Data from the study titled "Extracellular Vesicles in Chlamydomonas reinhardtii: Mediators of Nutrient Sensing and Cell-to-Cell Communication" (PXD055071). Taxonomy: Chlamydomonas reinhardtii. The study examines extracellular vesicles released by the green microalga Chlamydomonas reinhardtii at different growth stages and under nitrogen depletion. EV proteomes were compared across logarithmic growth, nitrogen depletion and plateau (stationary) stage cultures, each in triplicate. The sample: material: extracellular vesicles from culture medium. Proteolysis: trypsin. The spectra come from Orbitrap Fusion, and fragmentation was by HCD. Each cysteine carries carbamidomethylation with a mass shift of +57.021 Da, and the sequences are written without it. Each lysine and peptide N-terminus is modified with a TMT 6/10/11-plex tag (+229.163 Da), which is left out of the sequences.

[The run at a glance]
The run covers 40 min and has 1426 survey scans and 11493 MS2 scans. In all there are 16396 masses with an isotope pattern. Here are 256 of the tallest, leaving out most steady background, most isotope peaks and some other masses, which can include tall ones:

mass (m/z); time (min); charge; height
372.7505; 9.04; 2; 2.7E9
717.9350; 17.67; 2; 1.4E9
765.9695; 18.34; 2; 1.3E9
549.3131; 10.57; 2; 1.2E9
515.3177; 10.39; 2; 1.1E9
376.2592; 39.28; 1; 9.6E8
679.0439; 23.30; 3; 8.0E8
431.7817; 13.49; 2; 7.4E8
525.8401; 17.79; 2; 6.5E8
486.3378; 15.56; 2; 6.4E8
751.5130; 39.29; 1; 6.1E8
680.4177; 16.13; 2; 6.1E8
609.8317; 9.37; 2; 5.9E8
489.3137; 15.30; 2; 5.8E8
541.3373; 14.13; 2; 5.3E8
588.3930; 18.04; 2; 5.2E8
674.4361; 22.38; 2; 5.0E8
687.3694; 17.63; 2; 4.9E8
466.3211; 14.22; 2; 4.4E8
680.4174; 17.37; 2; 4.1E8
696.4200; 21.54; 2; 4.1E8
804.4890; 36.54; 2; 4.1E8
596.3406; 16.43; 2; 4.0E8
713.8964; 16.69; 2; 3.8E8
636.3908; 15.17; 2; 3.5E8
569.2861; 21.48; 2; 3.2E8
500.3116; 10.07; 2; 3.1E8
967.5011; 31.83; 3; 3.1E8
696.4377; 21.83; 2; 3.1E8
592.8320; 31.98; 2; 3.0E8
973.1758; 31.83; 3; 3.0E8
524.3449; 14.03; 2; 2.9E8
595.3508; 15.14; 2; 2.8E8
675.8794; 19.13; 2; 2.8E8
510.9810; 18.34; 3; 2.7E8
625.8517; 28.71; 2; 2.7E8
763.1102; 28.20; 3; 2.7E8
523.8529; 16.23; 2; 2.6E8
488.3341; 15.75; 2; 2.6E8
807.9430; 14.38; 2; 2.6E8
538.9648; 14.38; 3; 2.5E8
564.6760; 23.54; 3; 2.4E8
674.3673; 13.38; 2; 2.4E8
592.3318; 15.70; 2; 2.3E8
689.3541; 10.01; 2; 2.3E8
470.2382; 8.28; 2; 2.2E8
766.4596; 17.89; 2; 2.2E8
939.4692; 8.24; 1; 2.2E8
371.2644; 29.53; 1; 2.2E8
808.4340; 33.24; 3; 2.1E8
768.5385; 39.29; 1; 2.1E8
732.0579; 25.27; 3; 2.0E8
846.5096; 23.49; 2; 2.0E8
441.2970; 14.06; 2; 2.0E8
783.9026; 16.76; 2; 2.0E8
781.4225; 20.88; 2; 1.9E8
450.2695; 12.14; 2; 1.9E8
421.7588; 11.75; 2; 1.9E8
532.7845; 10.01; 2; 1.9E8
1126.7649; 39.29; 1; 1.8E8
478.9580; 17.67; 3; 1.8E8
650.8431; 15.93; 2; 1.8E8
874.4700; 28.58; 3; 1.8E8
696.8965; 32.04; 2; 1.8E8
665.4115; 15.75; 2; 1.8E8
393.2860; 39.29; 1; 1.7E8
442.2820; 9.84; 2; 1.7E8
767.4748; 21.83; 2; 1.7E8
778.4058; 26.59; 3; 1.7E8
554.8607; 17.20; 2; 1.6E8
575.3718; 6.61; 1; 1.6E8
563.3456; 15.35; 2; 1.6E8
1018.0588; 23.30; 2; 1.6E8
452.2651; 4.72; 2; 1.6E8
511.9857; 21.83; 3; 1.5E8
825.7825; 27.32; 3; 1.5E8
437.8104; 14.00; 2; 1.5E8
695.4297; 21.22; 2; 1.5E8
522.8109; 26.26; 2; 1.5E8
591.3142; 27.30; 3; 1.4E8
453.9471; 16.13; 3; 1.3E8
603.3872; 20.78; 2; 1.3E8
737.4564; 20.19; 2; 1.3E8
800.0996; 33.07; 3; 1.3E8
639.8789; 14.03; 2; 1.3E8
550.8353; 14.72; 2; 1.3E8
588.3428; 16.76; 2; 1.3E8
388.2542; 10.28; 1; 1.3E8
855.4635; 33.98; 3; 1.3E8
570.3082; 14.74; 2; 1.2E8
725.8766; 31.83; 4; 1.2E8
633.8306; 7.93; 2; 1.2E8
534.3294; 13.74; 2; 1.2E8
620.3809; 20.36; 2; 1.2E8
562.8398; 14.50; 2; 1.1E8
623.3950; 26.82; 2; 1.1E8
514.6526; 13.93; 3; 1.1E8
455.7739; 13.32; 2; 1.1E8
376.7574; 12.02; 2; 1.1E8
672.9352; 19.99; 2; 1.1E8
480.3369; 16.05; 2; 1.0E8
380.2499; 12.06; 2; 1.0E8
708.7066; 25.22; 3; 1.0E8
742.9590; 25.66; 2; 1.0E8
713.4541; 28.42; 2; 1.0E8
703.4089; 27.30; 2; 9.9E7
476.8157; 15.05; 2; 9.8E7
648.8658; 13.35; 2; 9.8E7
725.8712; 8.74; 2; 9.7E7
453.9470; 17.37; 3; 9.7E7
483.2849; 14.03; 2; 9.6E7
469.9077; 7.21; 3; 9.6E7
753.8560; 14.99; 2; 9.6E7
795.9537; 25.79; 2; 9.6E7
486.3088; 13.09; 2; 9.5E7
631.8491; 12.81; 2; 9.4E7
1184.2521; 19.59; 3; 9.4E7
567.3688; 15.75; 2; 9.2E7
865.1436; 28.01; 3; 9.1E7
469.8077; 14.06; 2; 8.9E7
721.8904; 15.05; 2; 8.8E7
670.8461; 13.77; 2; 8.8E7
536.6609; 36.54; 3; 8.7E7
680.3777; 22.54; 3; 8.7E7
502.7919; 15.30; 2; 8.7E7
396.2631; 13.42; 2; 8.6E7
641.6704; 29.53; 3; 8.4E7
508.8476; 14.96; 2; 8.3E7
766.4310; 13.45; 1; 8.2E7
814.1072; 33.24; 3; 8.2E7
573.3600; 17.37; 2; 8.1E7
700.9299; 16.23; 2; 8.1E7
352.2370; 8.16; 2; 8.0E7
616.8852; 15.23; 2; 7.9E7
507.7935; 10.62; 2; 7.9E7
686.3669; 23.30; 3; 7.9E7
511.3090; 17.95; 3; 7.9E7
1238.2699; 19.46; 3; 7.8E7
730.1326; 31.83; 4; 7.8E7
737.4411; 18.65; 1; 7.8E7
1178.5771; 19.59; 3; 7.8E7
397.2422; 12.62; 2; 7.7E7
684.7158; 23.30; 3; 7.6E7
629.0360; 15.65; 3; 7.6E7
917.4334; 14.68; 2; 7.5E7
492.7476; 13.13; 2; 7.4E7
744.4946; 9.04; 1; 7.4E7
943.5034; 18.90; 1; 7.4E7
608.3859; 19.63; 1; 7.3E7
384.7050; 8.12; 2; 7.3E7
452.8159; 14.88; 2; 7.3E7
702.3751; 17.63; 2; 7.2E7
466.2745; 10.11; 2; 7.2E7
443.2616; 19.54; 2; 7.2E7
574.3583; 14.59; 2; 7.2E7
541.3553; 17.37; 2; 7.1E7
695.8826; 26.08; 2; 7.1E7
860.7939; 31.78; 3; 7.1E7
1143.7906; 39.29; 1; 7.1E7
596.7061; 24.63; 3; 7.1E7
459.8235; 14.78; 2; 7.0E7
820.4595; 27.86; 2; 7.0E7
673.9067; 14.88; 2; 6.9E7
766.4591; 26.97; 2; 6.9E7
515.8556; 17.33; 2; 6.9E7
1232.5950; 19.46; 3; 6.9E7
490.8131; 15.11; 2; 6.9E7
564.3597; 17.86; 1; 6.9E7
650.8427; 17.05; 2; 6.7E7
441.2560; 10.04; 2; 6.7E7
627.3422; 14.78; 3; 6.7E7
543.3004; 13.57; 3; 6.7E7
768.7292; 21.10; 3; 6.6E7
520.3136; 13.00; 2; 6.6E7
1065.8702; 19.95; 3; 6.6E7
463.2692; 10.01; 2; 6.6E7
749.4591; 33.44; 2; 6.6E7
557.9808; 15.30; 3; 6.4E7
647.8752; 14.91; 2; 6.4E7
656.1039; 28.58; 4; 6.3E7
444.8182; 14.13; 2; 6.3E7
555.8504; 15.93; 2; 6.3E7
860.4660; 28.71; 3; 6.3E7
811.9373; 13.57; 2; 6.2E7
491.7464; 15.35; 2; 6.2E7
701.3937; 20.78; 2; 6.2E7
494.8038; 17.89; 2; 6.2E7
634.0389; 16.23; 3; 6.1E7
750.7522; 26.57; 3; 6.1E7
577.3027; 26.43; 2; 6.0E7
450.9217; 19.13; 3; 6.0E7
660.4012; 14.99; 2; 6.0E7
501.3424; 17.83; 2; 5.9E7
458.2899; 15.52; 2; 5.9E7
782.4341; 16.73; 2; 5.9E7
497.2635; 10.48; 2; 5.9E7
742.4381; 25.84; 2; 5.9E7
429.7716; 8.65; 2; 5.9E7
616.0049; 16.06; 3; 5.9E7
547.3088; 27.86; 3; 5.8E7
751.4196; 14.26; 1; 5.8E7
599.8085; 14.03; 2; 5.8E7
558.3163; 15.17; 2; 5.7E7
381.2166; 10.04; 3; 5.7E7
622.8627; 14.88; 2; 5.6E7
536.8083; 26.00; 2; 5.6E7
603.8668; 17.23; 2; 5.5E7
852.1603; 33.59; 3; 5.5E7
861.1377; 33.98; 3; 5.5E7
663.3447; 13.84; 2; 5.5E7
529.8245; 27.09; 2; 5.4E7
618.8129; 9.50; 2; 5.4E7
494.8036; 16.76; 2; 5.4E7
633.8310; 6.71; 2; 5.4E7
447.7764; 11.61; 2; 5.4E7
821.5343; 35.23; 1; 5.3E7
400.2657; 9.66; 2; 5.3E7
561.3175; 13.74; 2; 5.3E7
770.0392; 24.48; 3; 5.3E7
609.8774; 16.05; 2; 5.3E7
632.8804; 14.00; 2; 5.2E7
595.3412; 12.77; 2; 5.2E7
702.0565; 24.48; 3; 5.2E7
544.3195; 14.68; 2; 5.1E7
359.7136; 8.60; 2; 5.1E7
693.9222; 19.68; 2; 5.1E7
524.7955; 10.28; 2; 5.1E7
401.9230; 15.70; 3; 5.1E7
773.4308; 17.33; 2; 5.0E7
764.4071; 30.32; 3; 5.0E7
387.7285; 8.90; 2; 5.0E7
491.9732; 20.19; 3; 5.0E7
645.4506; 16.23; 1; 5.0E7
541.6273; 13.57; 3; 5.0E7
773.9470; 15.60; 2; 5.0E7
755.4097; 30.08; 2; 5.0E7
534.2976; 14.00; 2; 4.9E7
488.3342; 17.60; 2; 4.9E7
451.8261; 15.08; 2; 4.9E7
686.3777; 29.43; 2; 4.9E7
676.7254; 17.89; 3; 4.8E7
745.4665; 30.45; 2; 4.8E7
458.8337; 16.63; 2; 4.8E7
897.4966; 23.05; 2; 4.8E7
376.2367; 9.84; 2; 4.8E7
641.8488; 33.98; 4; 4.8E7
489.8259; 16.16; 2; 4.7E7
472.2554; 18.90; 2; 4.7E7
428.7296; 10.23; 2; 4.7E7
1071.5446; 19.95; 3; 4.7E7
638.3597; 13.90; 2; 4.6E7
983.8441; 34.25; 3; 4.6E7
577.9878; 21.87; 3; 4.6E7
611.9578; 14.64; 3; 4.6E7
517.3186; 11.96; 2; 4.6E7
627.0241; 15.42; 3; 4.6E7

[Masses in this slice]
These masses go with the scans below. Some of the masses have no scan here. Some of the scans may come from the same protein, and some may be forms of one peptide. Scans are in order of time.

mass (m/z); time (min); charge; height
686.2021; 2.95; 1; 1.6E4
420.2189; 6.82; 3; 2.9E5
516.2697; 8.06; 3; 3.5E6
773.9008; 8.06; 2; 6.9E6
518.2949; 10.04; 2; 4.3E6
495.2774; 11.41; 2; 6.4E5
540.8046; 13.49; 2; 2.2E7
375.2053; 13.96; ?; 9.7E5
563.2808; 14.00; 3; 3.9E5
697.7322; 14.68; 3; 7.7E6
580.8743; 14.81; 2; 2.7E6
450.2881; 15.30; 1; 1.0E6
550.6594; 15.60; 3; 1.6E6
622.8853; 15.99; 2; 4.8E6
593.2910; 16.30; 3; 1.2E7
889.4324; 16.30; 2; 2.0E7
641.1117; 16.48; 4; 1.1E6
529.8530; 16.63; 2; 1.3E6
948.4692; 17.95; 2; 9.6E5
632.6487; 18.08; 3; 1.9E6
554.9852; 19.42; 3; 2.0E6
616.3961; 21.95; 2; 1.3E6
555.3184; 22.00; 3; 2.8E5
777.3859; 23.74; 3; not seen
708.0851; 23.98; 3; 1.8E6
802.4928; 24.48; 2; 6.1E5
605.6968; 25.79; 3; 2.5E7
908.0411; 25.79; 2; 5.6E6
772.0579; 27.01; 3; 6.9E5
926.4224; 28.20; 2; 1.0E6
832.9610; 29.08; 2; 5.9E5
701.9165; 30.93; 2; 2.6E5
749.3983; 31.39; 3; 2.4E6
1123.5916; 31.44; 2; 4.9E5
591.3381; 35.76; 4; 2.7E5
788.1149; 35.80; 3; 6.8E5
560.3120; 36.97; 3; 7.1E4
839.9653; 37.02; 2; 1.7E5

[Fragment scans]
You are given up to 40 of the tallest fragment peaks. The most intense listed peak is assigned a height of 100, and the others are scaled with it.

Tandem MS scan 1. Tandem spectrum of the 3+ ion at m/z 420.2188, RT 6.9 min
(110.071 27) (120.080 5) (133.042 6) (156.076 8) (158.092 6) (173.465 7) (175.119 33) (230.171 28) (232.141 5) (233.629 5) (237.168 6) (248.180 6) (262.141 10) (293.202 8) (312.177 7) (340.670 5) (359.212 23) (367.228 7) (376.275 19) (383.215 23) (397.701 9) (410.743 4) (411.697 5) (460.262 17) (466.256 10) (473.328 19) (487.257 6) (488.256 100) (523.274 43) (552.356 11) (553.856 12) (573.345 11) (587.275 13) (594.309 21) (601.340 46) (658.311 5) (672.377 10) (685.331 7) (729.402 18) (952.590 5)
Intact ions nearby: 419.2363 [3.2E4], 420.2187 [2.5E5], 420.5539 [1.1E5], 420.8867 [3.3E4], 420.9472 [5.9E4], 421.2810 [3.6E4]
Ranked matches:
1) EELAGM[+15.9949]AHR (0.99)
Interpreted peaks: 110.071 imm H | 158.092 y1-NH3 | 175.119 y1 | 230.171 intact tag | 312.177 y2 | 359.212 b1 | 383.215 y3 | 460.262 a2 | 466.256 y4-CH4SO | 488.256 b2 | 523.274 y5-CH4SO | 573.345 a3 | 587.275 y5 | 594.309 y6-CH4SO | 601.340 b3 | 658.311 y6 | 672.377 b4 | 729.402 b5

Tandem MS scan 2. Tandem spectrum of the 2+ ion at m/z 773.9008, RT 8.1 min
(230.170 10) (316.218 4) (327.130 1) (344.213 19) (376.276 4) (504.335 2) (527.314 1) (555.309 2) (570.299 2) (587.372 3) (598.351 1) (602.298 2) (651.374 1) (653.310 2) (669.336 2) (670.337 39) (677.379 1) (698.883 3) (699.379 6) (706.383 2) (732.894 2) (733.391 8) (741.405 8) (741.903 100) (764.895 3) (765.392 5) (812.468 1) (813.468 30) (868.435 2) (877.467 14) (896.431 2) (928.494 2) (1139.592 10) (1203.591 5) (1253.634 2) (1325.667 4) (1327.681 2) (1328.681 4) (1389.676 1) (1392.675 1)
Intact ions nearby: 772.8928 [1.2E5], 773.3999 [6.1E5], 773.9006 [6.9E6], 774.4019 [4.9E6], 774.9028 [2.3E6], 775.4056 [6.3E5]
Ranked matches:
1) NPNDPEM[+15.9949]QK (0.99)
Interpreted peaks: 230.170 intact tag | 316.218 a1 | 327.130 internal PND | 344.213 b1 | 376.276 y1 | 504.335 y2 | 527.314 a3 | 555.309 b3 | 570.299 y8-CH4SO²⁺ | 587.372 y3-CH4SO | 602.298 y8²⁺ | 651.374 y3 | 653.310 b4-NH3 | 670.337 b4 | 741.903 prec-CH4SO²⁺ | 764.895 prec-H2O²⁺ | 765.392 prec-NH3²⁺ | 813.468 y5-CH4SO | 868.435 a6 | 877.467 y5 | 896.431 b6 | 928.494 y6-CH4SO | 1139.592 y8-CH4SO | 1203.591 y8

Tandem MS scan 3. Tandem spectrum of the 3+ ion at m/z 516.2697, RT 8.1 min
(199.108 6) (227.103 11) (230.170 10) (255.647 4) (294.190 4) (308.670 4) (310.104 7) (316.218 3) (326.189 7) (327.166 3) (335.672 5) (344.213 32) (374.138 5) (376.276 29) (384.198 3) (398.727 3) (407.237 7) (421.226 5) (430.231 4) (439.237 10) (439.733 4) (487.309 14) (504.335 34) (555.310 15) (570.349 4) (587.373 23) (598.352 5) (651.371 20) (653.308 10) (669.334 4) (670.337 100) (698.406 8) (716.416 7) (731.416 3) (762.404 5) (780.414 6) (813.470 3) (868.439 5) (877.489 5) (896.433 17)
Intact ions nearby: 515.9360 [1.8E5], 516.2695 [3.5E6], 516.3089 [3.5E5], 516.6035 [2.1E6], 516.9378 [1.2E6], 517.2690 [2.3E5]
The same neutral mass as scan 2, at another charge and at about the same time. Shared peaks include scan 2's b1, b3, b4, b6, y1, y2 and y3.
Ranked matches:
1) NPNDPEM[+15.9949]QK (0.99)
Interpreted peaks: 199.108 internal PE-CO | 227.103 internal PE | 230.170 intact tag | 294.190 y3-CH4SO²⁺ | 316.218 a1 | 326.189 y3²⁺ | 344.213 b1 | 374.138 internal PEM[+15.9949] | 376.276 y1 | 407.237 y5-CH4SO²⁺ | 430.231 y5-H2O²⁺ | 439.237 y5²⁺ | 487.309 y2-NH3 | 504.335 y2 | 555.310 b3 | 587.373 y3-CH4SO | 651.371 y3 | 653.308 b4-NH3 | 670.337 b4 | 716.416 y4-CH4SO | 762.404 y4-H2O | 780.414 y4 | 813.470 y5-CH4SO | 868.439 a6 | 896.433 b6

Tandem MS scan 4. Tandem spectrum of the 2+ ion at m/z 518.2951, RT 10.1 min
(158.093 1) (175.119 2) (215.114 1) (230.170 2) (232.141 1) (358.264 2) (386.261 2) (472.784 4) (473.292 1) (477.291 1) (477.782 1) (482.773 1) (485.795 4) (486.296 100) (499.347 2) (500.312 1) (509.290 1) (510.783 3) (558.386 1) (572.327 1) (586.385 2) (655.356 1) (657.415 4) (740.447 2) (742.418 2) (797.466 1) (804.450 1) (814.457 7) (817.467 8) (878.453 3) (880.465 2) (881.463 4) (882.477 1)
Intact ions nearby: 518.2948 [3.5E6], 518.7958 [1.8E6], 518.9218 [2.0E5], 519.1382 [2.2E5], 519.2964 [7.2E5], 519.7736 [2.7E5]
Ranked matches:
1) GVLSAM[+15.9949]GR (0.90)
Interpreted peaks: 158.093 y1-NH3 | 175.119 y1 | 215.114 y2-NH3 | 230.170 intact tag | 232.141 y2 | 358.264 a2 | 386.261 b2 | 486.296 prec-CH4SO²⁺ | 499.347 b3 | 509.290 prec-H2O²⁺ | 657.415 b5 | 740.447 b6-CH4SO | 804.450 b6

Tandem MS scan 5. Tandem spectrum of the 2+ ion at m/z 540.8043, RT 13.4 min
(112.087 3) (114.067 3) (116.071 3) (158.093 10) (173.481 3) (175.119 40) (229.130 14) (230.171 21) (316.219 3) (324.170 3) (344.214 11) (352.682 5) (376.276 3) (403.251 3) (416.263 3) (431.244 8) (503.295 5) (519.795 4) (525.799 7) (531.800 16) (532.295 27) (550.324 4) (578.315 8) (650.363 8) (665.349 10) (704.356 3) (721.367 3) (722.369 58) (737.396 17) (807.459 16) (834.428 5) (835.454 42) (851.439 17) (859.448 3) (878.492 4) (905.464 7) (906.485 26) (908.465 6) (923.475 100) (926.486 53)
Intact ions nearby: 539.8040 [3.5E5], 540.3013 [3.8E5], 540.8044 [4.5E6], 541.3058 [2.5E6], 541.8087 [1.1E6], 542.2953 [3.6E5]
Ranked matches:
1) NSFSGLAR (0.99)
Interpreted peaks: 112.087 imm R-NH3 | 158.093 y1-NH3 | 175.119 y1 | 229.130 y2-NH3 | 230.171 intact tag | 316.219 a1 | 344.214 b1 | 403.251 a2 | 416.263 y4 | 431.244 b2 | 503.295 y5 | 531.800 prec-H2O²⁺ | 532.295 prec-NH3²⁺ | 550.324 a3 | 578.315 b3 | 650.363 y6 | 665.349 b4 | 704.356 b5-H2O | 722.369 b5 | 737.396 y7 | 807.459 a6 | 835.454 b6 | 878.492 a7 | 906.485 b7

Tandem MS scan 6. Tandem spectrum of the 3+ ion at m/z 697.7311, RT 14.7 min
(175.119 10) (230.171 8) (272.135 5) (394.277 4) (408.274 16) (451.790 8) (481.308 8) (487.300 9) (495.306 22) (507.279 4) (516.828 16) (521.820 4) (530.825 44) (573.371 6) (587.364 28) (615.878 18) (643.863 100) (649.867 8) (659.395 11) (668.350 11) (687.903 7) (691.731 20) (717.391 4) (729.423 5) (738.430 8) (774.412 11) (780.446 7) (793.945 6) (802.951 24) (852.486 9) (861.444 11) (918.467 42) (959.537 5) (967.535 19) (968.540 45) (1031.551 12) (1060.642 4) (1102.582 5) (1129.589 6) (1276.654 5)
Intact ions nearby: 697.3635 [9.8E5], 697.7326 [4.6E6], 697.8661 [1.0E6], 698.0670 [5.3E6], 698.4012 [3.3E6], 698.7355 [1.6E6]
Ranked matches:
1) KVESSALGSGTEVVNR (0.99)
Interpreted peaks: 175.119 y1 | 230.171 intact tag | 272.135 y2-NH3 | 408.274 b3²⁺ | 451.790 b4²⁺ | 487.300 y4 | 495.306 b5²⁺ | 507.279 y10-H2O²⁺ | 521.820 b6-H2O²⁺ | 530.825 b6²⁺ | 587.364 b7²⁺ | 615.878 b8²⁺ | 659.395 b9²⁺ | 687.903 b10²⁺ | 691.731 prec-H2O³⁺ | 717.391 y6 | 729.423 b11-H2O²⁺ | 738.430 b11²⁺ | 774.412 y7 | 793.945 b12-H2O²⁺ | 802.951 b12²⁺ | 852.486 b13²⁺ | 861.444 y8 | 918.467 y9 | 1031.551 y10 | 1060.642 b6 | 1102.582 y11 | 1276.654 y13

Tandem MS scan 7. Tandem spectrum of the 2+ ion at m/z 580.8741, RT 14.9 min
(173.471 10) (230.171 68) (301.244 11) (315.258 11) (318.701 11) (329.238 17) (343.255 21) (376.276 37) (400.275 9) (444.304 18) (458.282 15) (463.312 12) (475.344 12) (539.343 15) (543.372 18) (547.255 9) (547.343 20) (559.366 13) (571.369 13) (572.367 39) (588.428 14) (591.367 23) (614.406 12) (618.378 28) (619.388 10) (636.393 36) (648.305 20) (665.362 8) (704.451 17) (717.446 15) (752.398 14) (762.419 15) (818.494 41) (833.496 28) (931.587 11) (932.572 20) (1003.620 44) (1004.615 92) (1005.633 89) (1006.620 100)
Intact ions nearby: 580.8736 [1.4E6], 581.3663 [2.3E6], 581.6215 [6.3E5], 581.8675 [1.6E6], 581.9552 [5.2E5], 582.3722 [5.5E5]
Ranked matches:
1) LTVAGGGK (0.85)
Interpreted peaks: 230.171 intact tag | 315.258 a1 | 343.255 b1 | 376.276 y1 | 444.304 b2 | 543.372 b3 | 547.343 y4 | 572.367 prec-NH3²⁺ | 614.406 b4 | 618.378 y5 | 717.446 y6 | 818.494 y7

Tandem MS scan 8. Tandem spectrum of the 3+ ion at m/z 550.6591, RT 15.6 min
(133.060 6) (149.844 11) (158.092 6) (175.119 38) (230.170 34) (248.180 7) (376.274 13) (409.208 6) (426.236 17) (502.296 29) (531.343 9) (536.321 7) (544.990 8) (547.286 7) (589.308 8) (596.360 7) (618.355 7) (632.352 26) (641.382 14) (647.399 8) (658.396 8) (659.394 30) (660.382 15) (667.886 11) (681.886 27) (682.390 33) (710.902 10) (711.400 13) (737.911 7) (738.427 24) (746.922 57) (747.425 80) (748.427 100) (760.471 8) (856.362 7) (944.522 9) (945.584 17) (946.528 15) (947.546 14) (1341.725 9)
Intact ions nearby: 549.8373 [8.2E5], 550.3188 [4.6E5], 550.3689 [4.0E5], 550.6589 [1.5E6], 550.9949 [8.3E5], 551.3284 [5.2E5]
Ranked matches:
1) TEEGKPYVLR (0.98)
Interpreted peaks: 158.092 y1-NH3 | 175.119 y1 | 230.170 intact tag | 502.296 b5²⁺ | 531.343 y7²⁺ | 544.990 prec-NH3³⁺ | 589.308 b3 | 632.352 b7²⁺ | 641.382 internal EGKP | 647.399 y5 | 660.382 y9²⁺ | 681.886 b8²⁺ | 682.390 b8²⁺ M+1 | 738.427 b9²⁺

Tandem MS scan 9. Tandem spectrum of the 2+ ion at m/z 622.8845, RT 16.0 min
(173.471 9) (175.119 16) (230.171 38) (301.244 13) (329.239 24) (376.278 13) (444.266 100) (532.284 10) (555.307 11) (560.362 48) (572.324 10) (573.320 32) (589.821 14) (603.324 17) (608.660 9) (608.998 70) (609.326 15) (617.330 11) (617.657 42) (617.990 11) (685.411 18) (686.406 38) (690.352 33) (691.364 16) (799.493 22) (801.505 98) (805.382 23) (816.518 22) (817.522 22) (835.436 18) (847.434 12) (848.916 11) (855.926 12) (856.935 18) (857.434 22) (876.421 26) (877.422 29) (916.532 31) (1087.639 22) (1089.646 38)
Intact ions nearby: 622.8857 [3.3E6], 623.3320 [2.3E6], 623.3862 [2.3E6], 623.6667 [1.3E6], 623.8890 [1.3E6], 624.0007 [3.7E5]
Ranked matches:
1) VN[+0.9840]GALPSK (0.99)
Interpreted peaks: 230.171 intact tag | 301.244 a1 | 329.239 b1 | 376.278 y1 | 444.266 b2 | 560.362 y3 | 572.324 b4 | 685.411 b5 | 801.505 y6 | 916.532 y7

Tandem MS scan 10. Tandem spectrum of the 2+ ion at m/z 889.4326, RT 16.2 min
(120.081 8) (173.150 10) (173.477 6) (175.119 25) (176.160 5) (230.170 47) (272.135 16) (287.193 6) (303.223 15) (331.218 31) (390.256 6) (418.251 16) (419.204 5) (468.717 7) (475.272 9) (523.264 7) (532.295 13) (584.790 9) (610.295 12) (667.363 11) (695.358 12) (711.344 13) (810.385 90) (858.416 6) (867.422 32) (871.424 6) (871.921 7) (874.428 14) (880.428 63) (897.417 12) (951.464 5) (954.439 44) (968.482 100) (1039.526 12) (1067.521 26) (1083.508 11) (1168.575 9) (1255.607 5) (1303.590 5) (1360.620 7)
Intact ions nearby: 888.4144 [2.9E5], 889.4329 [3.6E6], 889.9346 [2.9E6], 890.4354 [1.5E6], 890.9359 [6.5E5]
Ranked matches:
1) TSGGYDSGITSSFNR (0.99)
Interpreted peaks: 120.081 imm F | 175.119 y1 | 230.170 intact tag | 272.135 y2-NH3 | 303.223 a1 | 331.218 b1 | 390.256 a2 | 418.251 b2 | 419.204 y3-NH3 | 475.272 b3 | 523.264 y4 | 532.295 b4 | 610.295 y5 | 667.363 a5 | 695.358 b5 | 711.344 y6 | 810.385 b6 | 880.428 prec-H2O²⁺ | 897.417 b7 | 954.439 b8 | 968.482 y9 | 1039.526 a9 | 1067.521 b9 | 1083.508 y10 | 1168.575 b10 | 1255.607 b11 | 1303.590 y12 | 1360.620 y13

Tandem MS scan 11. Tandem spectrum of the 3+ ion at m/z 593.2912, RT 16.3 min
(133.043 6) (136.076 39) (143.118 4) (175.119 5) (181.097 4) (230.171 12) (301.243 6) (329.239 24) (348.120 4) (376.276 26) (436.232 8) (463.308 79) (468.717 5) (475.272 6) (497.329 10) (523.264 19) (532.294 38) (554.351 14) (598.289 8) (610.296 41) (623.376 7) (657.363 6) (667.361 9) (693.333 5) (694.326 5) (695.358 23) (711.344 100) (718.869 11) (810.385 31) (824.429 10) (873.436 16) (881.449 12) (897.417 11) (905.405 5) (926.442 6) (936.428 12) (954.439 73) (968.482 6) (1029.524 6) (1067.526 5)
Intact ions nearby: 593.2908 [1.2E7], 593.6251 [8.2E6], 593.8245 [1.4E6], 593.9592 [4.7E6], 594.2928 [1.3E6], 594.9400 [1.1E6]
The same neutral mass as scan 10, at another charge and at about the same time. Shared peaks include that scan's b7, b8, b9, y1, y4, y5, y6 and y9.
Ranked matches:
1) TSGGYDSGITSSFNR (0.99)
Interpreted peaks: 136.076 imm Y | 175.119 y1 | 230.171 intact tag | 436.232 y3 | 475.272 b3 | 523.264 y4 | 532.294 b4 | 610.296 y5 | 667.361 a5 | 693.333 y6-H2O | 695.358 b5 | 711.344 y6 | 810.385 b6 | 824.429 y7 | 881.449 y8 | 897.417 b7 | 926.442 a8 | 936.428 b8-H2O | 954.439 b8 | 968.482 y9 | 1067.526 b9

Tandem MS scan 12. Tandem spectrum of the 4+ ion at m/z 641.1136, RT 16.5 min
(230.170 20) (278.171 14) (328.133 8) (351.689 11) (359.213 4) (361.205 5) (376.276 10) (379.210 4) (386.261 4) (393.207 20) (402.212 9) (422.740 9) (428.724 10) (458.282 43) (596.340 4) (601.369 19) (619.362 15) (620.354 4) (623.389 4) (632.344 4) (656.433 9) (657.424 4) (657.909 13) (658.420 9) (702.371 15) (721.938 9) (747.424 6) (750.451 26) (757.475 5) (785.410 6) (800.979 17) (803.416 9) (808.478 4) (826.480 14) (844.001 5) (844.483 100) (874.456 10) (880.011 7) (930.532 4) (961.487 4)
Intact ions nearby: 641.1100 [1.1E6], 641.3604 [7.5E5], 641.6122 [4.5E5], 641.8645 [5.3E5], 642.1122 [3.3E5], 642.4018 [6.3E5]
Ranked matches:
1) EVPM[+15.9949]TASTGQLKPGAGGEK (0.99)
Interpreted peaks: 230.170 intact tag | 359.213 b1 | 376.276 y1 | 422.740 y7²⁺ | 458.282 b2 | 601.369 y8²⁺ | 619.362 y4 | 656.433 internal GQLK | 657.909 y9²⁺ | 702.371 b4 | 721.938 y10²⁺ | 747.424 y6 | 750.451 y11²⁺ | 785.410 b5-H2O | 800.979 y12²⁺ | 803.416 b5 | 874.456 b6 | 880.011 y14²⁺ | 930.532 y15²⁺ | 961.487 b7

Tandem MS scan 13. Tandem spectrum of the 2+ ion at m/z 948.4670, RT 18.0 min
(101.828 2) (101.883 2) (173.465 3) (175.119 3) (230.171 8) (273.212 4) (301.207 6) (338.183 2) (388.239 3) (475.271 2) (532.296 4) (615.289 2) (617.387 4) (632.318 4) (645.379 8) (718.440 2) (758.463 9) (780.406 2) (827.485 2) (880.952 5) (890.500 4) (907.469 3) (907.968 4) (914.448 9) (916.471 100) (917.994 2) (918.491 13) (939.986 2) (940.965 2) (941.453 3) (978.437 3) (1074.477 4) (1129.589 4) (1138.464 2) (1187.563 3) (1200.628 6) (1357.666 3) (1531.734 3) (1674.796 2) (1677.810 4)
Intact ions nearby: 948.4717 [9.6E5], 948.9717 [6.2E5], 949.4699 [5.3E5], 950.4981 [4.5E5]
Ranked matches:
1) ASSGLLCPNAPNM[+15.9949]YR (0.99)
Interpreted peaks: 175.119 y1 | 230.171 intact tag | 273.212 a1 | 301.207 b1 | 338.183 y2 | 388.239 b2 | 475.271 b3 | 532.296 b4 | 617.387 a5 | 632.318 y5-CH4SO | 645.379 b5 | 758.463 b6 | 890.500 a7 | 914.448 y8-CH4SO | 916.471 prec-CH4SO²⁺ | 918.491 b7 | 978.437 y8 | 1074.477 y9-CH4SO | 1129.589 b9 | 1187.563 y10-CH4SO | 1200.628 b10 | 1357.666 y12-CH4SO | 1531.734 y14-CH4SO

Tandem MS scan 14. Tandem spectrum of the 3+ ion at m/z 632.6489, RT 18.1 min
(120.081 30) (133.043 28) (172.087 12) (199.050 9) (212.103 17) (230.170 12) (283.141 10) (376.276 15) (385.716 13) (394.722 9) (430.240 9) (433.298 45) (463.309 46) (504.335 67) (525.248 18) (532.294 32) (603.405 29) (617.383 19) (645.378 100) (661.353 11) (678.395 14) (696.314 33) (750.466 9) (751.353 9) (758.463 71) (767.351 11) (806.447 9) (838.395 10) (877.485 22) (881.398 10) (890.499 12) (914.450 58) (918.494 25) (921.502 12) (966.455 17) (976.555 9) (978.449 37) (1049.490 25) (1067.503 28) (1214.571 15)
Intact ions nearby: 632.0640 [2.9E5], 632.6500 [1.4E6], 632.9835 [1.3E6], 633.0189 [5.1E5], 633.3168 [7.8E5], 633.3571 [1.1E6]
Same neutral mass as scan 13, at another charge and at about the same time. The peaks in common include that scan's b4, b5, b6, b7 and y8.
Ranked matches:
1) ASSGLLCPNAPNM[+15.9949]YR (0.99)
Interpreted peaks: 133.043 imm C(cam) | 230.170 intact tag | 283.141 internal PNA | 532.294 b4 | 617.383 a5 | 645.378 b5 | 696.314 y5 | 758.463 b6 | 767.351 y6 | 881.398 y7 | 890.499 a7 | 914.450 y8-CH4SO | 918.494 b7 | 978.449 y8

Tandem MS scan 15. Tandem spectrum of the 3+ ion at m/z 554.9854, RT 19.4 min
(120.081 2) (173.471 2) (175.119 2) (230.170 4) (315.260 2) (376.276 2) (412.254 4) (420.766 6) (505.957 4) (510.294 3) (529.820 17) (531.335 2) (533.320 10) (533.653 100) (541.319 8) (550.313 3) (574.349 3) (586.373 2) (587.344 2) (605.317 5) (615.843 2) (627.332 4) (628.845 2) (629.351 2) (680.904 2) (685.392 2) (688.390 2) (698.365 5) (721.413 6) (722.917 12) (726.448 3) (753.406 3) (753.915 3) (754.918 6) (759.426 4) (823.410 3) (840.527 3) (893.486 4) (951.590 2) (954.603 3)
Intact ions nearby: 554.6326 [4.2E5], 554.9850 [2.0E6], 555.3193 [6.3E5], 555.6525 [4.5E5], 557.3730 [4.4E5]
Ranked matches:
1) LM[+15.9949]DFAPPNKR (0.90)
Interpreted peaks: 120.081 imm F | 175.119 y1 | 230.170 intact tag | 315.260 a1 | 412.254 y5-NH3²⁺ | 420.766 y5²⁺ | 529.820 y7²⁺ | 533.653 prec-CH4SO³⁺ | 541.319 b3-CH4SO | 605.317 b3 | 688.390 b4-CH4SO | 726.448 y4-NH3 | 759.426 b5-CH4SO | 840.527 y5

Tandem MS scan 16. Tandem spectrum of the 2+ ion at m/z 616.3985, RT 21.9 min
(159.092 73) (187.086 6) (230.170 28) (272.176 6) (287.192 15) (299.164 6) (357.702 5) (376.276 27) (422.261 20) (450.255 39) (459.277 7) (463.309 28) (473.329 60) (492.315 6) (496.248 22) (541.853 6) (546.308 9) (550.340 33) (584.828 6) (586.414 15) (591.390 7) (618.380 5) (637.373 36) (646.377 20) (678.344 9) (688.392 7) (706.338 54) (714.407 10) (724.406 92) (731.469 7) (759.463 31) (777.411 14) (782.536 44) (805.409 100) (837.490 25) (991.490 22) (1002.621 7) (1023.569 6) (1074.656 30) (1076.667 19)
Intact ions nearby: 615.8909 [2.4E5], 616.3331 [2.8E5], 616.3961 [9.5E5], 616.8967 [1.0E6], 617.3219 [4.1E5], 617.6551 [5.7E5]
Ranked matches:
1) GYPVLPK (0.90)
Interpreted peaks: 230.170 intact tag | 287.192 b1 | 376.276 y1 | 422.261 a2 | 450.255 b2 | 473.329 y2 | 586.414 y3 | 618.380 a4 | 646.377 b4 | 731.469 a5 | 759.463 b5 | 782.536 y5

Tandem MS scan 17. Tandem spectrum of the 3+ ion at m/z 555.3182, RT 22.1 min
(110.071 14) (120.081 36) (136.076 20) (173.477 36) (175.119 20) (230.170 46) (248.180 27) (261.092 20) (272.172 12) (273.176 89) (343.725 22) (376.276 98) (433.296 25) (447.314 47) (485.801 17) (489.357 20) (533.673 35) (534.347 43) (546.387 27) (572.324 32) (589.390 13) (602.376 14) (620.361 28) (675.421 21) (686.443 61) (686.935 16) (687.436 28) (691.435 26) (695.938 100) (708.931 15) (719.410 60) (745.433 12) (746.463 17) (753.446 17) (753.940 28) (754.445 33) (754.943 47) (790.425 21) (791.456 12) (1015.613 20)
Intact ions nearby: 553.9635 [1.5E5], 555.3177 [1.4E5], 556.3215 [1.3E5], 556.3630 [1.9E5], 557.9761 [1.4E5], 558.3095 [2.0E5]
Ranked matches:
1) AAEAFAQAEVAK (0.99)
Interpreted peaks: 120.081 imm F | 230.170 intact tag | 376.276 y1 | 447.314 y2 | 546.387 y3 | 572.324 b4 | 675.421 y4 | 746.463 y5 | 790.425 b6

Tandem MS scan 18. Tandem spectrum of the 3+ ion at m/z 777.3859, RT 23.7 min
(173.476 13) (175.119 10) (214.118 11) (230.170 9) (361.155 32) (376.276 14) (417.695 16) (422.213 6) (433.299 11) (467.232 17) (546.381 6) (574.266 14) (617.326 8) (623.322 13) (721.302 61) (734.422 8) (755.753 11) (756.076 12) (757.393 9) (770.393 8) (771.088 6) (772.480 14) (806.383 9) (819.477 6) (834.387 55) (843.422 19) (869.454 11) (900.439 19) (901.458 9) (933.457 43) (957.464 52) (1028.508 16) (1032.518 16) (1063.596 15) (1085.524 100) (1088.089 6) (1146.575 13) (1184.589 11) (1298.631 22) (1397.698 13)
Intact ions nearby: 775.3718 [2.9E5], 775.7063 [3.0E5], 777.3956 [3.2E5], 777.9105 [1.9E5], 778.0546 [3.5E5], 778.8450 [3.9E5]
Ranked matches:
1) DDNM[+15.9949]IVVNVGAGGPELEAER (0.99)
Interpreted peaks: 175.119 y1 | 214.118 internal VN | 230.170 intact tag | 422.213 y7²⁺ | 574.266 b3 | 617.326 y5 | 721.302 b4 | 770.393 b5-CH4SO | 834.387 b5 | 843.422 y7 | 869.454 b6-CH4SO | 900.439 y8 | 933.457 b6 | 957.464 y9 | 1028.508 y10 | 1032.518 b7 | 1085.524 y11 | 1146.575 b8 | 1184.589 y12 | 1298.631 y13 | 1397.698 y14

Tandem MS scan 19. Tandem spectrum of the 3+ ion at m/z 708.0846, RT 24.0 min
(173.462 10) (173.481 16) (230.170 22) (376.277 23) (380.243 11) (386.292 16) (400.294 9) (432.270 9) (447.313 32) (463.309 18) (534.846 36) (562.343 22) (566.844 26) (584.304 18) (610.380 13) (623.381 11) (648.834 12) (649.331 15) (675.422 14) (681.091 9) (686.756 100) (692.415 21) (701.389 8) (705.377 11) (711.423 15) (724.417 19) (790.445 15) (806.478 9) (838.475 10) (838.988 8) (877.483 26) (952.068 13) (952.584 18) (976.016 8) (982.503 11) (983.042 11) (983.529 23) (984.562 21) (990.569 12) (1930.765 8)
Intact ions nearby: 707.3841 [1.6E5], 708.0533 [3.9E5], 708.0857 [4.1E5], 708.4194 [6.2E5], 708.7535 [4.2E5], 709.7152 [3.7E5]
Ranked matches:
1) KVIM[+15.9949]ADISDIDAK (0.99)
Interpreted peaks: 230.170 intact tag | 376.277 y1 | 400.294 b3²⁺ | 447.313 y2 | 562.343 y3 | 566.844 b6²⁺ | 623.381 b7²⁺ | 675.422 y4 | 686.756 prec-CH4SO³⁺ | 724.417 b9²⁺ | 790.445 y5 | 838.475 b11²⁺ | 877.483 y6 | 990.569 y7

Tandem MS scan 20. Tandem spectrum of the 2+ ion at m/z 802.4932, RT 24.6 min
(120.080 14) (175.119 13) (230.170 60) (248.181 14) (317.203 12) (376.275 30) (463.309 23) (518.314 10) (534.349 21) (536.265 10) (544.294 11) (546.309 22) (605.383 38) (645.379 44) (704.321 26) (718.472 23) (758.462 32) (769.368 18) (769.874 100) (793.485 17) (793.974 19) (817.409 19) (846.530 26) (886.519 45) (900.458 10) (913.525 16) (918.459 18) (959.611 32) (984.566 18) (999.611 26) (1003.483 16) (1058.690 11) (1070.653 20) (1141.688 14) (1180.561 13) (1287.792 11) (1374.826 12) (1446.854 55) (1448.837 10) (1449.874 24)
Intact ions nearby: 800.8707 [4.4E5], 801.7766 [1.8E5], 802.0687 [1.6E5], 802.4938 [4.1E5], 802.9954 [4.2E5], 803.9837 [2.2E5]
Ranked matches:
1) STGAVLQIAASK (0.99)
Interpreted peaks: 230.170 intact tag | 317.203 b1 | 376.275 y1 | 463.309 y2 | 518.314 a4 | 534.349 y3 | 546.309 b4 | 605.383 y4 | 645.379 b5 | 718.472 y5 | 758.462 b6 | 793.485 prec-H2O²⁺ | 793.974 prec-NH3²⁺ | 846.530 y6 | 886.519 b7 | 959.611 y7 | 999.611 b8 | 1058.690 y8 | 1070.653 b9 | 1141.688 b10 | 1287.792 y11

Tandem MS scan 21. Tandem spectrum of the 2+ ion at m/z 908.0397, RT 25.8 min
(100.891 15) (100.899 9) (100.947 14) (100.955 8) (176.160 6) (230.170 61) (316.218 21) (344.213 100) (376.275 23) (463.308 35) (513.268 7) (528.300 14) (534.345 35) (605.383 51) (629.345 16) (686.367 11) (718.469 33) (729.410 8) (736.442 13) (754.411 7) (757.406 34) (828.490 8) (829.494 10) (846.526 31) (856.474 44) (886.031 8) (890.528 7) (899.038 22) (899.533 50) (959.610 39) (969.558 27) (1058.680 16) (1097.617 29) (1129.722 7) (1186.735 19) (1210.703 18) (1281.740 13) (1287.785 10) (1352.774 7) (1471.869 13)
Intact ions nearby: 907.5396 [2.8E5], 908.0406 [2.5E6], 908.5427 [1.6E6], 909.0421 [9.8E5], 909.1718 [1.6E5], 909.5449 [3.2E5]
Relative to scan 20, this peptide measures about 211.09 Da heavier. Recurring here: that scan's y2, y3, y4, y5, y6, y7, y8 and y11. Shifted by that mass: scan 20's b1 to 528.300 (b3 here), b4 to 757.406 (b6 here), b5 to 856.474 (b7 here), b6 to 969.558 (b8 here), b7 to 1097.617 (b9 here).
Ranked matches:
1) NPSTGAVLQIAASK (0.99)
Interpreted peaks: 230.170 intact tag | 316.218 a1 | 344.213 b1 | 376.275 y1 | 463.308 y2 | 513.268 internal PSTGAV | 528.300 b3 | 534.345 y3 | 605.383 y4 | 629.345 b4 | 686.367 b5 | 718.469 y5 | 729.410 a6 | 736.442 y13²⁺ | 757.406 b6 | 829.494 y6-NH3 | 846.526 y6 | 856.474 b7 | 899.038 prec-H2O²⁺ | 899.533 prec-NH3²⁺ | 959.610 y7 | 969.558 b8 | 1058.680 y8 | 1097.617 b9 | 1129.722 y9 | 1186.735 y10 | 1210.703 b10 | 1281.740 b11 | 1287.785 y11 | 1352.774 b12 | 1471.869 y13

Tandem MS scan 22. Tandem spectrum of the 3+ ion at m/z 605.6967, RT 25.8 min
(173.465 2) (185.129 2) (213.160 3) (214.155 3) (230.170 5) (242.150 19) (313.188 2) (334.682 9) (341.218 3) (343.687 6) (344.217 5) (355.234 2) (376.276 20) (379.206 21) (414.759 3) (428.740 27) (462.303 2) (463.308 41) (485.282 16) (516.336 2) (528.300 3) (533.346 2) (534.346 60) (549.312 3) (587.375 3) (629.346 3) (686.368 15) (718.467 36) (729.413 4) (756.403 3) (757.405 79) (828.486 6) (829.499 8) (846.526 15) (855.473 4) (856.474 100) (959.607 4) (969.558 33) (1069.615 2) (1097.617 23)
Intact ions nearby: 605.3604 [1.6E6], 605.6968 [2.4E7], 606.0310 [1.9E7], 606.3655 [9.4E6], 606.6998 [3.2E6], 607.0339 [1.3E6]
The same neutral mass as scan 21, in a different charge state and at about the same time. Shared peaks include scan 21's b8, b9, y1, y2, y3, y5, y6 and y7.
Ranked matches:
1) NPSTGAVLQIAASK (0.99)
Interpreted peaks: 185.129 internal IA | 213.160 internal VL | 214.155 internal LQ-CO | 230.170 intact tag | 242.150 internal LQ | 313.188 internal QIA | 341.218 internal VLQ | 344.217 b1 | 355.234 internal LQI | 376.276 y1 | 414.759 y6-H2O²⁺ | 463.308 y2 | 516.336 y3-H2O | 528.300 b3 | 534.346 y3 | 587.375 y4-H2O | 629.346 b4 | 686.368 b5 | 718.467 y5 | 729.413 a6 | 757.405 b6 | 829.499 y6-NH3 | 846.526 y6 | 856.474 b7 | 959.607 y7 | 969.558 b8 | 1069.615 a9 | 1097.617 b9

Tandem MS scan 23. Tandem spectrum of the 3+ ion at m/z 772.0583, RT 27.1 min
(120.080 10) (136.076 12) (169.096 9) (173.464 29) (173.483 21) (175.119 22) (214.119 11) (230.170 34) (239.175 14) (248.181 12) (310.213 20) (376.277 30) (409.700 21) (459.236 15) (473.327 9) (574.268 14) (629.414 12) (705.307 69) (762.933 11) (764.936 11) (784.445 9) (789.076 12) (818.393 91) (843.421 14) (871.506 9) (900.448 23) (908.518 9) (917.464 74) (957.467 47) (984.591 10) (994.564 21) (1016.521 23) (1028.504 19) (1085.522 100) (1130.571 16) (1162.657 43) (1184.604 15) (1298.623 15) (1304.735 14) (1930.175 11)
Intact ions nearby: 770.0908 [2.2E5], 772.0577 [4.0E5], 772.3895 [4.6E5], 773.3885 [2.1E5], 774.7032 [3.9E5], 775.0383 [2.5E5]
Against scan 18, this peptide measures about 15.98 Da lighter. Shared peaks include scan 18's y1, y7, y8, y9, y10, y11, y12 and y13. Moved by the same mass: scan 18's b4 to 705.307, b5 to 818.393, b6 to 917.464, b7 to 1016.521, b8 to 1130.571.
Ranked matches:
1) DDNMIVVNVGAGGPELEAER (0.99)
Interpreted peaks: 175.119 y1 | 214.119 internal VN | 230.170 intact tag | 574.268 b3 | 705.307 b4 | 818.393 b5 | 843.421 y7 | 900.448 y8 | 917.464 b6 | 957.467 y9 | 1016.521 b7 | 1028.504 y10 | 1085.522 y11 | 1130.571 b8 | 1184.604 y12 | 1298.623 y13

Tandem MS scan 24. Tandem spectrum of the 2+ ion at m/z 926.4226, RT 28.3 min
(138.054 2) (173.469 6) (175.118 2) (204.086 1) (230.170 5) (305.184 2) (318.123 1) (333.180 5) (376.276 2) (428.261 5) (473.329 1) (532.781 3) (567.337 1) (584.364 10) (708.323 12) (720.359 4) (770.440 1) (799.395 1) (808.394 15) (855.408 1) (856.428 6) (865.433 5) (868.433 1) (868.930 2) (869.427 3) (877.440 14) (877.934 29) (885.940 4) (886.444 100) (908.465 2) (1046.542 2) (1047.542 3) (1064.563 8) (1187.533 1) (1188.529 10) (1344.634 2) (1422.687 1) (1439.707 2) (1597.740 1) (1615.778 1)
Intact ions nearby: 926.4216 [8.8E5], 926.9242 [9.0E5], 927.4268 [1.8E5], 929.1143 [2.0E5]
Ranked matches: unassigned

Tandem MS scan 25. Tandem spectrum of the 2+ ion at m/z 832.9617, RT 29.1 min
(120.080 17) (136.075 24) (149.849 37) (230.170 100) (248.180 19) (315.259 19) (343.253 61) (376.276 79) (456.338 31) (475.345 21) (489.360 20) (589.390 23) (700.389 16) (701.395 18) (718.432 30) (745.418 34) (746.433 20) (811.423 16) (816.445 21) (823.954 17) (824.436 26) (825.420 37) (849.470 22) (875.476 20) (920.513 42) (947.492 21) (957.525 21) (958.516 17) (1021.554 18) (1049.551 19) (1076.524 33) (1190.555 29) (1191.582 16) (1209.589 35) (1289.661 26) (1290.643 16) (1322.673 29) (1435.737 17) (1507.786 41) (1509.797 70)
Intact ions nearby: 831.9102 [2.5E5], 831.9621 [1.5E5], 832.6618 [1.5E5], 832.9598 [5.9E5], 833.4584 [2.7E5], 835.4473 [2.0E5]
Ranked matches:
1) LLCEAMENVK (0.99)
Interpreted peaks: 230.170 intact tag | 315.259 a1 | 343.253 b1 | 376.276 y1 | 456.338 b2 | 475.345 y2 | 589.390 y3 | 701.395 y4-NH3 | 718.432 y4 | 745.418 b4 | 816.445 b5 | 823.954 prec-H2O²⁺ | 824.436 prec-NH3²⁺ | 849.470 y5 | 920.513 y6 | 947.492 b6 | 1049.551 y7 | 1076.524 b7 | 1190.555 b8 | 1191.582 y8-H2O | 1209.589 y8 | 1289.661 b9 | 1322.673 y9

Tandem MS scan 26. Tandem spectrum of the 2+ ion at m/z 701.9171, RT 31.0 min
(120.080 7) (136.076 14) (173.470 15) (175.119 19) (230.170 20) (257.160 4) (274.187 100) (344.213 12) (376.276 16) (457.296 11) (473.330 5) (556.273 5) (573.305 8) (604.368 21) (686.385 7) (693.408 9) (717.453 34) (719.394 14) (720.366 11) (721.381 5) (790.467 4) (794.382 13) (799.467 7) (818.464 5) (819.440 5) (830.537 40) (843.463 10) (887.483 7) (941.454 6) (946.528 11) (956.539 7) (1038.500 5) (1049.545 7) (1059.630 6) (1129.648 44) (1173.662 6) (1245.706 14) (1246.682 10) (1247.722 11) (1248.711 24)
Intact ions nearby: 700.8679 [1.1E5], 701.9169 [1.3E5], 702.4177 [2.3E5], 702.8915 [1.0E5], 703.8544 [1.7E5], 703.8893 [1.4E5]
Ranked matches:
1) NLFILPSN[+0.9840]VR (0.99)
Interpreted peaks: 120.080 imm F | 175.119 y1 | 230.170 intact tag | 257.160 y2-NH3 | 274.187 y2 | 344.213 b1 | 457.296 b2 | 556.273 y5-NH3 | 573.305 y5 | 604.368 b3 | 686.385 y6 | 693.408 prec-NH3²⁺ | 717.453 b4 | 799.467 y7 | 830.537 b5 | 946.528 y8 | 1059.630 y9 | 1129.648 b8

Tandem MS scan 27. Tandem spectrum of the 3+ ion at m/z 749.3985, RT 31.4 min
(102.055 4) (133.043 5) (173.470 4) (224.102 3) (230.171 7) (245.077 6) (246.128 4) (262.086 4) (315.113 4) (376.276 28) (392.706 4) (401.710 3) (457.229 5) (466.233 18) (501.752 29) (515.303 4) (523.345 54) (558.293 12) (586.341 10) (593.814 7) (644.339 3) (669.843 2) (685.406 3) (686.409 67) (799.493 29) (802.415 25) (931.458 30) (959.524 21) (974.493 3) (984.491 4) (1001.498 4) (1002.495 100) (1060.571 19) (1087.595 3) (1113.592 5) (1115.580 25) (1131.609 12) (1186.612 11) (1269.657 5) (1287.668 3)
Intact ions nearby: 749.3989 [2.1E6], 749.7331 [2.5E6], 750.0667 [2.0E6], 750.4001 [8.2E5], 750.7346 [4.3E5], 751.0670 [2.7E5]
Ranked matches:
1) PSTATDEAIATCLYFK (0.99)
Interpreted peaks: 102.055 imm E | 133.043 imm C(cam) | 230.171 intact tag | 245.077 internal DE | 262.086 internal TC | 376.276 y1 | 515.303 b3 | 523.345 y2 | 586.341 b4 | 686.409 y3 | 799.493 y4 | 802.415 b6 | 931.458 b7 | 959.524 y5 | 984.491 b8-H2O | 1002.495 b8 | 1060.571 y6 | 1113.592 y7-H2O | 1115.580 b9 | 1131.609 y7 | 1186.612 b10 | 1269.657 b11-H2O | 1287.668 b11

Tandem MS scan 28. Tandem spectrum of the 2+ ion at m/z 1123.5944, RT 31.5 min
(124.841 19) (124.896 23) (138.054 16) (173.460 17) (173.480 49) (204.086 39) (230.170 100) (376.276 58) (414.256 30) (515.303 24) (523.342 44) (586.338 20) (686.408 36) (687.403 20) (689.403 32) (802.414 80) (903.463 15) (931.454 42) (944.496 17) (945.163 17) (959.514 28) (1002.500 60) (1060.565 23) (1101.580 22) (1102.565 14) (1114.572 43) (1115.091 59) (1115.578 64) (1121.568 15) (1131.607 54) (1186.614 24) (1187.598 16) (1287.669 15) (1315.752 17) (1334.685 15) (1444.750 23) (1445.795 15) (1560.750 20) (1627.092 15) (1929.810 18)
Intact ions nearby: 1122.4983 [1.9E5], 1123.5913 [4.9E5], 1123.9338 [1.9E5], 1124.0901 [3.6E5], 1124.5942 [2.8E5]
Same neutral mass as scan 27, at another charge and at about the same time. Recurring here: that scan's b10, b11, y1, y2, y3, y5, y6 and y7.
Ranked matches:
1) PSTATDEAIATCLYFK (0.99)
Interpreted peaks: 230.170 intact tag | 376.276 y1 | 414.256 b2 | 515.303 b3 | 523.342 y2 | 586.338 b4 | 686.408 y3 | 802.414 b6 | 903.463 a7 | 931.454 b7 | 959.514 y5 | 1002.500 b8 | 1060.565 y6 | 1114.572 prec-H2O²⁺ | 1115.091 prec-NH3²⁺ | 1115.578 b9 | 1131.607 y7 | 1186.614 b10 | 1287.669 b11 | 1315.752 y9 | 1444.750 y10 | 1560.750 b13

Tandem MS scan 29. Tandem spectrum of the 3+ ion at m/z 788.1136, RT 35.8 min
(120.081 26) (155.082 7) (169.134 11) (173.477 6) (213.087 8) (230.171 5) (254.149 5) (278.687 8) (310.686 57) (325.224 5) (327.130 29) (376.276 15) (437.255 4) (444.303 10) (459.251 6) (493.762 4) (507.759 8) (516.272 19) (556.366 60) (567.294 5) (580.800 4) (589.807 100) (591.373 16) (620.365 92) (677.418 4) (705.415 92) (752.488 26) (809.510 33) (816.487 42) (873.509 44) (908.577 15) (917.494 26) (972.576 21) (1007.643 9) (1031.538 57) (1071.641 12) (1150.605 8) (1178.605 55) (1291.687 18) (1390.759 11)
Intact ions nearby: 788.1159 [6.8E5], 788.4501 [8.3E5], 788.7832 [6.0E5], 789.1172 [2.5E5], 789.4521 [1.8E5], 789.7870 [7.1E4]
Ranked matches:
1) TIFNPDNFIVVGPVPM[+15.9949]K (0.99)
Interpreted peaks: 120.081 imm F | 155.082 internal GP | 213.087 internal PD | 230.171 intact tag | 254.149 internal VGP | 278.687 y3-CH4SO²⁺ | 310.686 y3²⁺ | 327.130 internal NPD | 376.276 y1 | 437.255 y6²⁺ | 444.303 b2 | 556.366 y3-CH4SO | 591.373 b3 | 620.365 y3 | 677.418 a4 | 705.415 b4 | 752.488 y5-CH4SO | 809.510 y6-CH4SO | 816.487 y5 | 873.509 y6 | 908.577 y7-CH4SO | 917.494 b6 | 972.576 y7 | 1007.643 y8-CH4SO | 1031.538 b7 | 1071.641 y8 | 1150.605 a8 | 1178.605 b8 | 1291.687 b9 | 1390.759 b10

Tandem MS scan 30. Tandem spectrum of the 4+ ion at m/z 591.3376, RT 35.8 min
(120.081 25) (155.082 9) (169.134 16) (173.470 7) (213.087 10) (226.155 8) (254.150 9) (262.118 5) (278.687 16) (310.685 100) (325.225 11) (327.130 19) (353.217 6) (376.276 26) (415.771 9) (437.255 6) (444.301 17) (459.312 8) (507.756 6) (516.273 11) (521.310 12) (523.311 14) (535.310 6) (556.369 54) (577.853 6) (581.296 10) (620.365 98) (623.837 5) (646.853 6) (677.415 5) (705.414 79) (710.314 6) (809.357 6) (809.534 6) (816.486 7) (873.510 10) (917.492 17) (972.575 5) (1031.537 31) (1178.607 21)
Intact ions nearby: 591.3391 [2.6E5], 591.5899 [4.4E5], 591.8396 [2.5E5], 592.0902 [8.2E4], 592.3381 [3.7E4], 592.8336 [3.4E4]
Same neutral mass as scan 29, in a different charge state and at about the same time. The peaks in common include scan 29's b8, y1, y3, y3²⁺, y5, y6, y6²⁺ and y7.
Ranked matches:
1) TIFNPDNFIVVGPVPM[+15.9949]K (0.99)
Interpreted peaks: 120.081 imm F | 155.082 internal GP | 213.087 internal PD | 254.150 internal VGP | 262.118 internal FN | 278.687 y3-CH4SO²⁺ | 310.685 y3²⁺ | 327.130 internal NPD | 353.217 internal VVGP | 376.276 y1 | 437.255 y6²⁺ | 444.301 b2 | 459.312 y2-CH4SO | 523.311 y2 | 556.369 y3-CH4SO | 620.365 y3 | 677.415 a4 | 705.414 b4 | 816.486 y5 | 873.510 y6 | 917.492 b6 | 972.575 y7 | 1031.537 b7 | 1178.607 b8

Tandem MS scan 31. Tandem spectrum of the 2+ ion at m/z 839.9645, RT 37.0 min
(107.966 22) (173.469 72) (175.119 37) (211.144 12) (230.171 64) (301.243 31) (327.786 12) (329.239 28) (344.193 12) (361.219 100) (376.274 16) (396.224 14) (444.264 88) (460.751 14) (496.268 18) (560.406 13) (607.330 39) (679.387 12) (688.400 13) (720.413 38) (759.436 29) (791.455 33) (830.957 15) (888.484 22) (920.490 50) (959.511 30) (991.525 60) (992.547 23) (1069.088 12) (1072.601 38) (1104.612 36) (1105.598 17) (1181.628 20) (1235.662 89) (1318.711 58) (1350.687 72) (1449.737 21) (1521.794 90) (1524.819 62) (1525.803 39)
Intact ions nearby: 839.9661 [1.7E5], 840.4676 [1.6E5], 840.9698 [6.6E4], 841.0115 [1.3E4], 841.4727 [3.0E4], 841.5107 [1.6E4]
Ranked matches:
1) VDYLAEAIVDSVR (0.99)
Interpreted peaks: 175.119 y1 | 230.171 intact tag | 301.243 a1 | 329.239 b1 | 344.193 y3-NH3 | 361.219 y3 | 444.264 b2 | 607.330 b3 | 688.400 y6 | 720.413 b4 | 759.436 y7 | 791.455 b5 | 830.957 prec-H2O²⁺ | 888.484 y8 | 920.490 b6 | 959.511 y9 | 991.525 b7 | 1072.601 y10 | 1104.612 b8 | 1235.662 y11 | 1318.711 b10 | 1350.687 y12

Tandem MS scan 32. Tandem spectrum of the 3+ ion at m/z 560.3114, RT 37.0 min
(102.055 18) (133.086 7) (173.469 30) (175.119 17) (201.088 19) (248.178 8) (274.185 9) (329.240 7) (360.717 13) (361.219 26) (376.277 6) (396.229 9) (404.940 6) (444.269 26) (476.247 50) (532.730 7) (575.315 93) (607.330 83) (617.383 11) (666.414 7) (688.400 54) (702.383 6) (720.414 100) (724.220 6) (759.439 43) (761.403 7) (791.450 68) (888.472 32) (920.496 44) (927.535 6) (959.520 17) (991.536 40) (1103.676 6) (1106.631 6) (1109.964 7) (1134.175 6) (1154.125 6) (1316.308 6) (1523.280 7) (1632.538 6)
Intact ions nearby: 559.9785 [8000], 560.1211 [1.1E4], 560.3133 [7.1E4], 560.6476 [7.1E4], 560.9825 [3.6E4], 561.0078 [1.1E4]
Same neutral mass as scan 31, in a different charge state and at about the same time. Shared peaks include scan 31's b6, b7, y1, y3, y6, y7, y8 and y9.
Ranked matches:
1) VDYLAEAIVDSVR (0.99)
Interpreted peaks: 102.055 imm E | 175.119 y1 | 201.088 internal AE | 274.185 y2 | 329.240 b1 | 361.219 y3 | 444.269 b2 | 476.247 y4 | 575.315 y5 | 607.330 b3 | 688.400 y6 | 720.414 b4 | 759.439 y7 | 791.450 b5 | 888.472 y8 | 920.496 b6 | 959.520 y9 | 991.536 b7

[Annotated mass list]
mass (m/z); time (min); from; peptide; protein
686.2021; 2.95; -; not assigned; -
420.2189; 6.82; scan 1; EELAGM[+15.9949]AHR; Aspartate aminotransferase (A8J129)
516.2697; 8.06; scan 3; NPNDPEM[+15.9949]QK; Peptidase M11 gametolysin domain-containing protein (A8IZV1)
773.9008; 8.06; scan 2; NPNDPEM[+15.9949]QK; Peptidase M11 gametolysin domain-containing protein (A8IZV1)
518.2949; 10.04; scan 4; GVLSAM[+15.9949]GR; h43
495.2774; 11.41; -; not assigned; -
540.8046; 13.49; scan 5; NSFSGLAR; h43
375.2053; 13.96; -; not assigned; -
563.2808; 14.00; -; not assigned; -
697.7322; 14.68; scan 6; KVESSALGSGTEVVNR; EF-hand domain-containing protein (A0A2K3CQ62)
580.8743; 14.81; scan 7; LTVAGGGK; EF-hand domain-containing protein (A0A2K3CQ62)
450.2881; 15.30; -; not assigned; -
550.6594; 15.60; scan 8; TEEGKPYVLR; Aspartate aminotransferase (A8J129)
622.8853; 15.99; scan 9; VN[+0.9840]GALPSK; EF-hand domain-containing protein (A0A2K3CQ62)
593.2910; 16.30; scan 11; TSGGYDSGITSSFNR; Peptidase M11 gametolysin domain-containing protein (A8IZV1)
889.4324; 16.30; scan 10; TSGGYDSGITSSFNR; Peptidase M11 gametolysin domain-containing protein (A8IZV1)
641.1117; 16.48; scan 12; EVPM[+15.9949]TASTGQLKPGAGGEK; EF-hand domain-containing protein (A0A2K3CQ62)
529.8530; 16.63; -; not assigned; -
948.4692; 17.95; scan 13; ASSGLLCPNAPNM[+15.9949]YR; Peptidase M11 gametolysin domain-containing protein (A8IZV1)
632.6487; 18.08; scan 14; ASSGLLCPNAPNM[+15.9949]YR; Peptidase M11 gametolysin domain-containing protein (A8IZV1)
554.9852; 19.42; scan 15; LM[+15.9949]DFAPPNKR; Uncharacterized protein (A8IP37)
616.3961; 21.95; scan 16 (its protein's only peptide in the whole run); GYPVLPK; Protein arginine N-methyltransferase (A0A2K3DXG2) (rests on one peptide)
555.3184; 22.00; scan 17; AAEAFAQAEVAK; Peptidase M11 gametolysin domain-containing protein (A8IZV1)
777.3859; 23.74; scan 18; DDNM[+15.9949]IVVNVGAGGPELEAER; Peptidase M11 gametolysin domain-containing protein (A8IZV1)
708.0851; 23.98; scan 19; KVIM[+15.9949]ADISDIDAK; EF-hand domain-containing protein (A0A2K3CQ62)
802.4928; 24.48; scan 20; STGAVLQIAASK; Uncharacterized protein (A0A2K3DPX1)
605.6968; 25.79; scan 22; NPSTGAVLQIAASK; Uncharacterized protein (A0A2K3DPX1)
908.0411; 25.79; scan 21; NPSTGAVLQIAASK; Uncharacterized protein (A0A2K3DPX1)
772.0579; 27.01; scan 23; DDNMIVVNVGAGGPELEAER; Peptidase M11 gametolysin domain-containing protein (A8IZV1)
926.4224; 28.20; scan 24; not assigned; -
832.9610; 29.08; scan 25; LLCEAMENVK; EF-hand domain-containing protein (A0A2K3CQ62)
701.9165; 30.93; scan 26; NLFILPSN[+0.9840]VR; Peptidase M11 gametolysin domain-containing protein (A8IZV1)
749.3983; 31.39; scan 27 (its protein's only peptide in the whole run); PSTATDEAIATCLYFK; Uncharacterized protein (A8HQC6) (rests on one peptide)
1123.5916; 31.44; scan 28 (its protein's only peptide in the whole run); PSTATDEAIATCLYFK; Uncharacterized protein (A8HQC6) (rests on one peptide)
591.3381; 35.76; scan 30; TIFNPDNFIVVGPVPM[+15.9949]K; Peptidase M11 gametolysin domain-containing protein (A8IZV1)
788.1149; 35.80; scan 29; TIFNPDNFIVVGPVPM[+15.9949]K; Peptidase M11 gametolysin domain-containing protein (A8IZV1)
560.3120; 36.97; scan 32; VDYLAEAIVDSVR; a variant or close relative of Aspartate aminotransferase (A8J129)
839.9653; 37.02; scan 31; VDYLAEAIVDSVR; a variant or close relative of Aspartate aminotransferase (A8J129)

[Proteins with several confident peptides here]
- Scans 1, 8, 31 and 32: 3 peptides of Aspartate aminotransferase (CHLRE_09g387726v5, A8J129) or of its close relatives.
- Scans 2, 3, 10, 11, 13, 14, 17, 18, 23, 26, 29 and 30: 7 peptides of Peptidase M11 gametolysin domain-containing protein (CHLRE_09g393700v5, A8IZV1). These scans cover residues 249-265, 327-347, 360-369, 434-448, 499-518 and 535-549 of its 647 residues.
- Scans 4 and 5: 2 peptides of Fe-assimilating protein 1 (h43, Q9LD42). These scans cover residues 70-77 and 327-334 of its 362 residues.
- Scans 6, 7, 9, 12, 19 and 25: 6 peptides of EF-hand domain-containing protein (CHLRE_17g718900v5, A0A2K3CQ62). These scans cover residues 142-149, 600-607, 648-666, 693-702, 730-742 and 763-778 of its 1155 residues.
- Scans 20, 21 and 22: 2 peptides of Uncharacterized protein (CHLRE_06g285401v5, A0A2K3DPX1). These scans cover residues 100-113 of its 178 residues.